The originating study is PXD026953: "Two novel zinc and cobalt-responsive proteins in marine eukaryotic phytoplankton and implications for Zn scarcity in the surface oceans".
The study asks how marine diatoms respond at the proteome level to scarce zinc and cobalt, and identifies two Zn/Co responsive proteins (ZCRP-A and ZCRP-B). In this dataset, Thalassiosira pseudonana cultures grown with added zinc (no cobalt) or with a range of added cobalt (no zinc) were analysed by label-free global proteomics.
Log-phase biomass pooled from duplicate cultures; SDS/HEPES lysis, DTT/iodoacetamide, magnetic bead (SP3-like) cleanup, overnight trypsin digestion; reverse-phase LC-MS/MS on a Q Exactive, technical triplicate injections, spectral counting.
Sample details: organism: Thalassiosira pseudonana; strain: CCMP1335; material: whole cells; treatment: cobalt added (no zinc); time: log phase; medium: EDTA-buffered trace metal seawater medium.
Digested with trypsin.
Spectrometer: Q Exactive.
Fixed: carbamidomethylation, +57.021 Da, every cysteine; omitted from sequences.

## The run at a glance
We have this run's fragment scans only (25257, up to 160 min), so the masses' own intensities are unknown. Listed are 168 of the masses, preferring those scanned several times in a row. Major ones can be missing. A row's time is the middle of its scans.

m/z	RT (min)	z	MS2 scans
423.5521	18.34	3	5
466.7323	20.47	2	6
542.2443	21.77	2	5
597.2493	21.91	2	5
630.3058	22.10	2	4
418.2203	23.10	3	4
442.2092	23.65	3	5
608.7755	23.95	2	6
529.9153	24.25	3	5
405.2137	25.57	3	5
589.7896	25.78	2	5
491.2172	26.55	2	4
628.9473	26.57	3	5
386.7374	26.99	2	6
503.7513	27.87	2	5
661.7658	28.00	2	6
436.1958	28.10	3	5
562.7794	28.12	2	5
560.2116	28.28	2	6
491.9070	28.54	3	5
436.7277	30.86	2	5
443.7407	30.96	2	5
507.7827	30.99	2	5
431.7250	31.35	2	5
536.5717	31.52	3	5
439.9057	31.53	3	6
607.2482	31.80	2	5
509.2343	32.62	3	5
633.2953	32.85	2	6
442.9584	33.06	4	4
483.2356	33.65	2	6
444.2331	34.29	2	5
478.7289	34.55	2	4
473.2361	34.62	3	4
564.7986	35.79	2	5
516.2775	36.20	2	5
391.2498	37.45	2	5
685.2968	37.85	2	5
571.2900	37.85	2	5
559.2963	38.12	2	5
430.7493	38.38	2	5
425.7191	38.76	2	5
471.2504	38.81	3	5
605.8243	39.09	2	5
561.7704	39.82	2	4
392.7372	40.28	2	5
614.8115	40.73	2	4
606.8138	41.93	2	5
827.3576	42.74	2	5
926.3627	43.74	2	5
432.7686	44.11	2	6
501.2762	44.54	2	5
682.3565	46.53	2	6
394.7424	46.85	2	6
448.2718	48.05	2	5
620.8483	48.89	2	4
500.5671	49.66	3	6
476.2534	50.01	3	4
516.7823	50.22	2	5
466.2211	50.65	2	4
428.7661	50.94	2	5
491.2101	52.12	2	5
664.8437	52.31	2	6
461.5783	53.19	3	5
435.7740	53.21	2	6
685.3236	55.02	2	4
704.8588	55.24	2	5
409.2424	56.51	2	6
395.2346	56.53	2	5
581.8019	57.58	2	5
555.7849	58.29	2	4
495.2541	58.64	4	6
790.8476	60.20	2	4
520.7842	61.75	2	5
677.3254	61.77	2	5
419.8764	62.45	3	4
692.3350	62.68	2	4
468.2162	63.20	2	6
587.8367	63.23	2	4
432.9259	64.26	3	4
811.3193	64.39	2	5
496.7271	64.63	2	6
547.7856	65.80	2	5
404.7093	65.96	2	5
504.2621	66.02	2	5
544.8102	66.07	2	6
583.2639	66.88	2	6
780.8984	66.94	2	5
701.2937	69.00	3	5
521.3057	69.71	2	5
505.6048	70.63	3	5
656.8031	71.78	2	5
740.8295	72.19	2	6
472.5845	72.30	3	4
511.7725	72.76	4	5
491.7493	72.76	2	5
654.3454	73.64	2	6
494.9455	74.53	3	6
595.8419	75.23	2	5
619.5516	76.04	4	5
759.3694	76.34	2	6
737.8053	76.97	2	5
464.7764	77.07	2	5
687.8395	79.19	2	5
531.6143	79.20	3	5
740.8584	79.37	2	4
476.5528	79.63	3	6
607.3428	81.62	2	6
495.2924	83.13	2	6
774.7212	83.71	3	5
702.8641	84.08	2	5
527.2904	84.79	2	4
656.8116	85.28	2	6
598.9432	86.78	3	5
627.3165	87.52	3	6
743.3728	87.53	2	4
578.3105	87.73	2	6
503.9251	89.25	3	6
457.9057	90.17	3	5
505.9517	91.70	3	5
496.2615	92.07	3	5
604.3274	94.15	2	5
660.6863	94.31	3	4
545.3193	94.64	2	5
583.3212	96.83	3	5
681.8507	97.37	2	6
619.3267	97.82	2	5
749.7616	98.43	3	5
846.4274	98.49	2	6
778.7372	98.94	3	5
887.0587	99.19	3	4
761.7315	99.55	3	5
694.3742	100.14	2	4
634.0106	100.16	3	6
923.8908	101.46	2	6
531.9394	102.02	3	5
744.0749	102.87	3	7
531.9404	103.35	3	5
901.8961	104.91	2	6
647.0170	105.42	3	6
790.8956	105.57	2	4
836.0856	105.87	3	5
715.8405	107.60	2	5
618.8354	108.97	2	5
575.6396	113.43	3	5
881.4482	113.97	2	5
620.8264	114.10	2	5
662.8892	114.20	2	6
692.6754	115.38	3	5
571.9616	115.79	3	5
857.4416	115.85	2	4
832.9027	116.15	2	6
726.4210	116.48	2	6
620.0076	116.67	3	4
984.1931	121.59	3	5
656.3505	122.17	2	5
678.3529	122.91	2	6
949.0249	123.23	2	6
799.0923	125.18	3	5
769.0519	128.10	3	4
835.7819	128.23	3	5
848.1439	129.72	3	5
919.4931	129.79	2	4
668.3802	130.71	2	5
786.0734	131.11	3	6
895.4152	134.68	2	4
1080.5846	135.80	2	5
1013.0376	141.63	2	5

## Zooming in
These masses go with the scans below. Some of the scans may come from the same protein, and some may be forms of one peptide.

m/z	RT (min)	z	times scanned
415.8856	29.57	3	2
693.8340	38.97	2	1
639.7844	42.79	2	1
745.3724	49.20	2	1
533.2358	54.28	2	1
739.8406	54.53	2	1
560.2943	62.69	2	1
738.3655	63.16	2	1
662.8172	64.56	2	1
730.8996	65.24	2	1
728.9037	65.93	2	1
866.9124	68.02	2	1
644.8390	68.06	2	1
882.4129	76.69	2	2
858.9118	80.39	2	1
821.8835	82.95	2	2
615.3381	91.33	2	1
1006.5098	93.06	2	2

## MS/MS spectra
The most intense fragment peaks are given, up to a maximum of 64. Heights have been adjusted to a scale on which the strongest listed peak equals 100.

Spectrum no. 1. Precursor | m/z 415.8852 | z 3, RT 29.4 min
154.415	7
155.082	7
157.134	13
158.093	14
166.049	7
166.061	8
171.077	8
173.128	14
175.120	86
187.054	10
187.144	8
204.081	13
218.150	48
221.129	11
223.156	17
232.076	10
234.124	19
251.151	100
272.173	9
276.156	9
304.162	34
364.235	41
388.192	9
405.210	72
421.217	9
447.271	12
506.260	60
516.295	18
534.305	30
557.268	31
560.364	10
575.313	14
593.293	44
Fragment annotation:
175.120  y1
304.162  y2
405.210  y3
506.260  y4
593.293  y5
251.151  b2
364.235  b3
158.093  y1-NH3
447.271  b4-H2O
534.305  b5-H2O
223.156  a2
Rank 1: LHLTSTSTTER
Match confidence: almost certain

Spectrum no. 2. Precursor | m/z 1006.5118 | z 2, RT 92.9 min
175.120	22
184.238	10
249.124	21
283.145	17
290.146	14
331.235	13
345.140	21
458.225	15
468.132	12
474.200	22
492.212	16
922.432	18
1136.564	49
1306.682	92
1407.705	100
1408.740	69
Fragment annotation:
175.120  y1
290.146  y2
922.432  y7
1136.564  y9
1306.682  y11
1407.705  y12
249.124  b2
492.212  b5
474.200  b5-H2O
345.140  internal-TGAD
Rank 1: FTGADITGLTLNQYQVDR
Match confidence: highly likely

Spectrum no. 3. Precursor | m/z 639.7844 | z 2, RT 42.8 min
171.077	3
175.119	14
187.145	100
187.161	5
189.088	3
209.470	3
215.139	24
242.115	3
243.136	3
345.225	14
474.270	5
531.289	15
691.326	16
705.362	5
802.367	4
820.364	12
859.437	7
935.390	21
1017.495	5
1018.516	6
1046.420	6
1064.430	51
Fragment annotation:
175.119  y1
345.225  y3
474.270  y4
531.289  y5
691.326  y6
820.364  y7
935.390  y8
1064.430  y9
215.139  b2
1046.420  y9-H2O
187.145  a2
243.136  internal-LE
Rank 1: TLEDECGEGLR
Match confidence: almost certain

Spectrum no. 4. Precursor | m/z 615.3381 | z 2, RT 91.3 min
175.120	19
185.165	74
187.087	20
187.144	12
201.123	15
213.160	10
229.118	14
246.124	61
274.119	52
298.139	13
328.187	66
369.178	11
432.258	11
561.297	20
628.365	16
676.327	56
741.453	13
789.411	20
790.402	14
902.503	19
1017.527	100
Fragment annotation:
175.120  y1
432.258  y4
561.297  y5
676.327  y6
789.411  y7
902.503  y8
1017.527  y9
213.160  b2
328.187  b3
185.165  a2
201.123  internal-DL-CO
229.118  internal-DL
Rank 1: LVDLLDEAVSR
Match confidence: almost certain

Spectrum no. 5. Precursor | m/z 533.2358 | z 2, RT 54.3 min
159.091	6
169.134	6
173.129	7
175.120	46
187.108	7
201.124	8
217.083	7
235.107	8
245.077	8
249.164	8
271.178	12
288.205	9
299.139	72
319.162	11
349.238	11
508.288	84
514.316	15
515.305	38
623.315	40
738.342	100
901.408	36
Fragment annotation:
175.120  y1
288.205  y2
508.288  y4
623.315  y5
738.342  y6
901.408  y7
271.178  y2-NH3
299.139  a2
Rank 1: YYDDGYLR isolated at M+1
Match confidence: highly likely

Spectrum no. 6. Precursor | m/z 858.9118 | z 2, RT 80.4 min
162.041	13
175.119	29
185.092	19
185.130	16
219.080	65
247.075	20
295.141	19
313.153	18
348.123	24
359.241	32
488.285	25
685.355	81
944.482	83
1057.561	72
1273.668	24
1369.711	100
Fragment annotation:
175.119  y1
359.241  y3
488.285  y4
944.482  y8
1057.561  y9
1369.711  y12
685.355  y12^2+
247.075  b2
348.123  b3
219.080  a2
185.092  internal-PS
185.130  internal-AI
295.141  internal-PSQ-H2O
313.153  internal-PSQ
Rank 1: DMTPSQLNNEVEAIR
Match confidence: almost certain

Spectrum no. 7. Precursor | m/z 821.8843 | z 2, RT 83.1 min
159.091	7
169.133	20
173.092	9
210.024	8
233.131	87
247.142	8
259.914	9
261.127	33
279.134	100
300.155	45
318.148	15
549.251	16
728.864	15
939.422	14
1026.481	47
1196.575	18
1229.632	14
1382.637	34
Fragment annotation:
549.251  y5
1026.481  y9
1196.575  y11
1382.637  y13
261.127  b2
318.148  b3
233.131  a2
300.155  internal-LGE
Rank 1: M(+15.99)LGEGLSNYLTDGEK
Match confidence: highly likely

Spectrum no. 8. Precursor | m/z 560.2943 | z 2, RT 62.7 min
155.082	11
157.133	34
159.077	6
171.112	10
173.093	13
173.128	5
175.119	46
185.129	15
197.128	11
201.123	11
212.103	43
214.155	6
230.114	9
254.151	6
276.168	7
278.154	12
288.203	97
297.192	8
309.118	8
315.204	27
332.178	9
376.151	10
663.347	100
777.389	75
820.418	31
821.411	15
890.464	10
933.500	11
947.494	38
Fragment annotation:
175.119  y1
288.203  y2
663.347  y5
332.178  y5^2+
777.389  y6
947.494  y8
173.093  b2
230.114  b3
155.082  b2-H2O
212.103  b3-H2O
159.077  internal-TG
171.112  internal-GL
376.151  internal-PYD
Rank 1: ATGLNPYDIR
Match confidence: almost certain

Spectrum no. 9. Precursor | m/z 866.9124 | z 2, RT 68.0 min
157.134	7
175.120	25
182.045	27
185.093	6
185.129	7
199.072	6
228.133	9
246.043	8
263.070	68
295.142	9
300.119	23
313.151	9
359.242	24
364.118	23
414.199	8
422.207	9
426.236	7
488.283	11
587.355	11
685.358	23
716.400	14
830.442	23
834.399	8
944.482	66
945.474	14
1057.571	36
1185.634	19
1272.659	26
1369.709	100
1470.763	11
Relative to scan 6, this peptide measures about 16.00 Da heavier. Shared peaks include scan 6's y1, y3, y4, y8, y9, y12 and y12^2+. Shifted by that mass: scan 6's b2 to 263.070, b3 to 364.118.
Fragment annotation:
175.120  y1
359.242  y3
488.283  y4
587.355  y5
716.400  y6
830.442  y7
944.482  y8
1057.571  y9
1185.634  y10
1272.659  y11
1369.709  y12
685.358  y12^2+
1470.763  y13
263.070  b2
364.118  b3
199.072  b2-CH4SO
300.119  b3-CH4SO
157.134  internal-AI-CO
185.093  internal-PS
185.129  internal-AI
228.133  internal-LN
295.142  internal-PSQ-H2O
313.151  internal-PSQ
414.199  internal-TPSQ
426.236  internal-PSQL
Rank 1: DM(+15.99)TPSQLNNEVEAIR
Match confidence: almost certain

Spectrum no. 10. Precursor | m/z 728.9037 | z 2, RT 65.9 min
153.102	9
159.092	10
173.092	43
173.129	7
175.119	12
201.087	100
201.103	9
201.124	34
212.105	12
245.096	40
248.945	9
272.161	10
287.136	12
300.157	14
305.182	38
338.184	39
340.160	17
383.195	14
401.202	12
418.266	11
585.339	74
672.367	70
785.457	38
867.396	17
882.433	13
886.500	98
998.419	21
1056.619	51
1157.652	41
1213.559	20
Fragment annotation:
585.339  y5
785.457  y7
886.500  y8
1056.619  y10
1157.652  y11
201.087  b2
300.157  b3
401.202  b4
672.367  b7
383.195  b4-H2O
173.092  a2
272.161  a3
173.129  internal-VT-CO
201.124  internal-VT
212.105  internal-PN
Rank 1: AEVTGITLSPNQVK
Match confidence: highly likely

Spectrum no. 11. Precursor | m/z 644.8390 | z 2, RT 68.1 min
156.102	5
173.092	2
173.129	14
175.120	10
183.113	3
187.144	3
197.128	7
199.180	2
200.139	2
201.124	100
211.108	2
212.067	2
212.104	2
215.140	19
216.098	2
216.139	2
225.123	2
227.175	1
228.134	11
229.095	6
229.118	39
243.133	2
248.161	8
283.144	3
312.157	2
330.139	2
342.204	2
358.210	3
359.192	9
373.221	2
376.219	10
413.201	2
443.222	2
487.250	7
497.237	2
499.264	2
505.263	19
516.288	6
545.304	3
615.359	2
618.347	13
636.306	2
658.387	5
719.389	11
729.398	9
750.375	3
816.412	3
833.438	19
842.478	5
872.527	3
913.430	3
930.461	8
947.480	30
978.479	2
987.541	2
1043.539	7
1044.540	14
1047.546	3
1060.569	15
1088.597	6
Fragment annotation:
248.161  y2
376.219  y3
505.263  y4
618.347  y5
719.389  y6
833.438  y7
947.480  y8
1060.569  y9
229.118  b2
342.204  b3
358.210  y3-H2O
359.192  y3-NH3
487.250  y4-H2O
816.412  y7-NH3
930.461  y8-NH3
1043.539  y9-NH3
211.108  b2-H2O
201.124  a2
187.144  internal-TL-CO
197.128  internal-TL-H2O
199.180  internal-IL-CO
200.139  internal-LN-CO
215.140  internal-TL
216.098  internal-NT
227.175  internal-IL
228.134  internal-LN
229.095  internal-NN
330.139  internal-NNT
443.222  internal-LNNT
Rank 1: DILNNTLEQTK
Match confidence: almost certain
Probable second peptide in the scan: EISDLNVNNLR/2 at m/z 643.84, with y1 175.120, b2 243.133, y4 516.288, y5 615.359, y6 729.398, y9 1044.540

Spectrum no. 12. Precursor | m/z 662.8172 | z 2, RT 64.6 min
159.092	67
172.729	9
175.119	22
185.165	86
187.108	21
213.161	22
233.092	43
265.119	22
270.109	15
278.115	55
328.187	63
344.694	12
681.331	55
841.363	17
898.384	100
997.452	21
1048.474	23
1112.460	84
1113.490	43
Fragment annotation:
175.119  y1
681.331  y7
841.363  y8
898.384  y9
997.452  y10
213.161  b2
328.187  b3
185.165  a2
Rank 1: VLDVGCGFGGTSR
Match confidence: almost certain

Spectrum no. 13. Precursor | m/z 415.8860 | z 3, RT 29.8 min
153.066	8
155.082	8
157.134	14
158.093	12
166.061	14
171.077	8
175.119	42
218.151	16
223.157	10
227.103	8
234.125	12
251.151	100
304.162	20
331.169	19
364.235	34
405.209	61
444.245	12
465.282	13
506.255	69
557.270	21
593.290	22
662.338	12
Same precursor as scan 1 and at about the same time. Shared peaks include that scan's b2, b3, y1, y2, y3, y4 and y5.
Fragment annotation:
175.119  y1
304.162  y2
405.209  y3
506.255  y4
593.290  y5
251.151  b2
364.235  b3
465.282  b4
158.093  y1-NH3
223.157  a2
Rank 1: LHLTSTSTTER
Match confidence: almost certain

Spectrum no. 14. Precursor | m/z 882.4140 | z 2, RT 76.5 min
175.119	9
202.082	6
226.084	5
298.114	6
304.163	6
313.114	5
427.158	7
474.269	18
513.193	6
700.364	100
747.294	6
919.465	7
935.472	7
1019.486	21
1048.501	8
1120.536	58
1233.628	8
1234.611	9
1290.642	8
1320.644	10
Fragment annotation:
175.119  y1
304.163  y2
474.269  y4
700.364  y6
1019.486  y9
1120.536  y10
1233.628  y11
1320.644  y12
202.082  b3
298.114  b4-H2O
427.158  b5-NH3
Rank 1: GGSNQSITGFDPEGLER
Match confidence: almost certain

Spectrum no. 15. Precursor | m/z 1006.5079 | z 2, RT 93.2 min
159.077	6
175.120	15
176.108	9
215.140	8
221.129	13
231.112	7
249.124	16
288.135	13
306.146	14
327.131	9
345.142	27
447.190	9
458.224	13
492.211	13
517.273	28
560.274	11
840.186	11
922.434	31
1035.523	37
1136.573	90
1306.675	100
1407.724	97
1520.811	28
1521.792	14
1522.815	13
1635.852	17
The same precursor as scan 2 and at about the same time. The peaks in common include scan 2's b2, b5, y1, y7, y9, y11 and y12.
Fragment annotation:
175.120  y1
517.273  y4
922.434  y7
1035.523  y8
1136.573  y9
1306.675  y11
1407.724  y12
1520.811  y13
1635.852  y14
249.124  b2
306.146  b3
492.211  b5
560.274  y9-NH3^2+
231.112  b2-H2O
288.135  b3-H2O
221.129  a2
159.077  internal-TG
215.140  internal-IT
345.142  internal-TGAD
Rank 1: FTGADITGLTLNQYQVDR
Match confidence: almost certain

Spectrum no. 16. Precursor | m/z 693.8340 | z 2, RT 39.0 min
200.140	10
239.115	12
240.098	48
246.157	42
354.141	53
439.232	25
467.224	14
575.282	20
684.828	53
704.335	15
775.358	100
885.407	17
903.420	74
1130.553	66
Fragment annotation:
246.157  y2
575.282  y5
775.358  y7
903.420  y8
1130.553  y10
885.407  y8-H2O
239.115  b2-H2O
240.098  b2-NH3
354.141  b3-NH3
467.224  b4-NH3
684.828  parent-H2O^2+
Rank 1: QQNIQAEAEEAR
Match confidence: highly likely

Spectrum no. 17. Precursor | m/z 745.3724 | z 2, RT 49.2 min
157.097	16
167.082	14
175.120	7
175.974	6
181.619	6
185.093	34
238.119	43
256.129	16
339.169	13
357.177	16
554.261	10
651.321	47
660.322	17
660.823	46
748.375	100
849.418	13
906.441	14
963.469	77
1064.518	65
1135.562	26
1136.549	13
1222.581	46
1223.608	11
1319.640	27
Fragment annotation:
175.120  y1
651.321  y5
748.375  y6
849.418  y7
906.441  y8
963.469  y9
1064.518  y10
1135.562  y11
1222.581  y12
1319.640  y13
660.322  y13^2+
157.097  internal-PS-CO
167.082  internal-PS-H2O
185.093  internal-PS
238.119  internal-PSA-H2O
256.129  internal-PSA
357.177  internal-PSAT
Rank 1: GIPSATGGTPSNFQR
Match confidence: almost certain

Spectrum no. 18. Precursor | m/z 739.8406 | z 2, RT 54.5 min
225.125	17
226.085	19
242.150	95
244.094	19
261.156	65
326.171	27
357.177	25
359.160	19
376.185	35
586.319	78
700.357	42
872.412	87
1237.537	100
Fragment annotation:
261.156  y2
376.185  y3
586.319  y5
700.357  y6
872.412  y8
1237.537  y11
242.150  b2
357.177  b3
359.160  y3-NH3
225.125  b2-NH3
244.094  internal-QD
326.171  internal-PLD
Rank 1: LQDSYGDNPLDNK
Match confidence: almost certain

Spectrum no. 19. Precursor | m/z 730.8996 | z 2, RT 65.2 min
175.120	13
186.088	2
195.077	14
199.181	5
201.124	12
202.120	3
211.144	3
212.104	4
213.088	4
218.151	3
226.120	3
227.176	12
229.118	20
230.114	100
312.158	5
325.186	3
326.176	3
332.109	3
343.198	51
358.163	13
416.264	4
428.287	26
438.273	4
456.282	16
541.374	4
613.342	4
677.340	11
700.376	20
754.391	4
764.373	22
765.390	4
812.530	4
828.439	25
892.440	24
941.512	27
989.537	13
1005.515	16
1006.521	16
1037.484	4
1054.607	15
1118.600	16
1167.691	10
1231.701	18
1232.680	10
Fragment annotation:
175.120  y1
416.264  y4
677.340  y7
764.373  y8
892.440  y9
1005.515  y10
1118.600  y11
230.114  b2
343.198  b3
456.282  b4
613.342  y7-CH4SO
700.376  y8-CH4SO
828.439  y9-CH4SO
941.512  y10-CH4SO
1054.607  y11-CH4SO
1167.691  y12-CH4SO
212.104  b2-H2O
213.088  b2-NH3
325.186  b3-H2O
326.176  b3-NH3
438.273  b4-H2O
202.120  a2
428.287  a4
199.181  internal-IL-CO
227.176  internal-IL
1006.521  y10 13C
Rank 1: TQILLQSGGM(+15.99)GLAR
Match confidence: almost certain

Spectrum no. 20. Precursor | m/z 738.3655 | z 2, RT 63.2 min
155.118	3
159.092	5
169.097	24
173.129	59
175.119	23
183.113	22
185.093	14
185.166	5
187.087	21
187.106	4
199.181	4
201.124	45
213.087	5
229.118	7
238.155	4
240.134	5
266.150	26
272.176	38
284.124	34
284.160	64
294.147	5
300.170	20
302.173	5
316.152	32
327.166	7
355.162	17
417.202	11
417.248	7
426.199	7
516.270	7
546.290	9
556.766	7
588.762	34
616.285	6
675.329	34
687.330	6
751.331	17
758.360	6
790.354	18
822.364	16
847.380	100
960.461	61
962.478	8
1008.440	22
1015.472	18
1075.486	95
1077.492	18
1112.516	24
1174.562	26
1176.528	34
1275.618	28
Fragment annotation:
175.119  y1
417.248  y3
546.290  y4
675.329  y5
790.354  y6
847.380  y7
960.461  y8
1075.486  y9
1174.562  y10
1275.618  y11
201.124  b2
302.173  b3
516.270  b5
183.113  b2-H2O
284.160  b3-H2O
173.129  a2
229.118  internal-DI
316.152  internal-TVD
417.202  internal-TTVD
Rank 1: VTTVDIGDEEIER
Match confidence: almost certain
Probable second peptide in the scan: LWPADAAAQEEM(+15.99)K/2 at m/z 738.34, with y2 294.147, b2 300.170, y6 751.331, y7 822.364, y9 1008.440, y11 1176.528

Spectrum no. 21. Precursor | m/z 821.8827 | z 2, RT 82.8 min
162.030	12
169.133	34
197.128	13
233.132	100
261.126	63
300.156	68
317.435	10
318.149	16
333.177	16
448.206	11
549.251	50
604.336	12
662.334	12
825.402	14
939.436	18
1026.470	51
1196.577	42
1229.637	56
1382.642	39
The same precursor as scan 7 and at about the same time. Recurring here: that scan's b2, b3, y5, y9, y11 and y13.
Fragment annotation:
333.177  y3
448.206  y4
549.251  y5
662.334  y6
825.402  y7
939.436  y8
1026.470  y9
1196.577  y11
1382.642  y13
261.126  b2
318.149  b3
197.128  b2-CH4SO
233.132  a2
300.156  internal-LGE
Rank 1: M(+15.99)LGEGLSNYLTDGEK
Match confidence: almost certain

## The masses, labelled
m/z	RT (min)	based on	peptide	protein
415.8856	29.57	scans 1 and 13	LHLTSTSTTER	SMT1
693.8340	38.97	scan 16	QQNIQAEAEEAR	AAA+ ATPase domain-containing protein (B8BU90)
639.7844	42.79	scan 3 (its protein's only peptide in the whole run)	TLEDECGEGLR	Uncharacterized protein (B8C6W1) (rests on one peptide)
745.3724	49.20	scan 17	GIPSATGGTPSNFQR	MSP domain-containing protein (B8BSB8)
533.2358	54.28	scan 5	YYDDGYLR isolated at M+1	Uncharacterized protein (B8BVV8)
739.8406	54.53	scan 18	LQDSYGDNPLDNK	Uncharacterized protein (B8BVV8)
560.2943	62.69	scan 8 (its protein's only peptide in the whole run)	ATGLNPYDIR	Carboxypeptidase (B8LDQ8) (rests on one peptide)
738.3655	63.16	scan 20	VTTVDIGDEEIER	AAA+ ATPase domain-containing protein (B8BU90)
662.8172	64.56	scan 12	VLDVGCGFGGTSR	Sterol-c-methyltransferase (B8CCA1)
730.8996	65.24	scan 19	TQILLQSGGM(+15.99)GLAR	SMT1
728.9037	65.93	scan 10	AEVTGITLSPNQVK	Sterol-c-methyltransferase (B8CCA1)
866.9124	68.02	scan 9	DM(+15.99)TPSQLNNEVEAIR	MSP domain-containing protein (B8BSB8)
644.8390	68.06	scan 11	DILNNTLEQTK	MSP domain-containing protein (B8BSB8)
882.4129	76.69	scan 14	GGSNQSITGFDPEGLER	AAA+ ATPase domain-containing protein (B8BU90)
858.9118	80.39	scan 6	DMTPSQLNNEVEAIR	MSP domain-containing protein (B8BSB8)
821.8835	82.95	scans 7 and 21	M(+15.99)LGEGLSNYLTDGEK	AAA+ ATPase domain-containing protein (B8BU90)
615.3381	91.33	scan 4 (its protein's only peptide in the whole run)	LVDLLDEAVSR	arginine--tRNA ligase (B8CBA7) (rests on one peptide)
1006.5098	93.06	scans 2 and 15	FTGADITGLTLNQYQVDR	SMT1

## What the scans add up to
- Scans 1, 2, 13, 15 and 19: 3 peptides of Methyltransferase (SMT1, B8C8Q5, Thalassiosira pseudonana). These scans cover residues 13-23, 104-121 and 302-315 of its 337 residues.
- Scans 5 and 18: 2 peptides of Uncharacterized protein (THAPSDRAFT_21544, B8BVV8, Thalassiosira pseudonana). These scans cover residues 151-158 and 234-246 of its 616 residues.
- Scans 6, 9, 11 and 17: 3 peptides of MSP domain-containing protein (THAPSDRAFT_21060, B8BSB8, Thalassiosira pseudonana). These scans cover residues 193-207, 218-232 and 250-260 of its 407 residues.
- Scans 7, 14, 16, 20 and 21: 4 peptides of AAA+ ATPase domain-containing protein (THAPSDRAFT_21258, B8BU90, Thalassiosira pseudonana). These scans cover residues 26-42, 90-101, 217-231 and 492-504 of its 573 residues.
- Scans 10 and 12: 2 peptides of Sterol-c-methyltransferase (THAPSDRAFT_37444, B8CCA1, Thalassiosira pseudonana). These scans cover residues 117-129 and 139-152 of its 340 residues.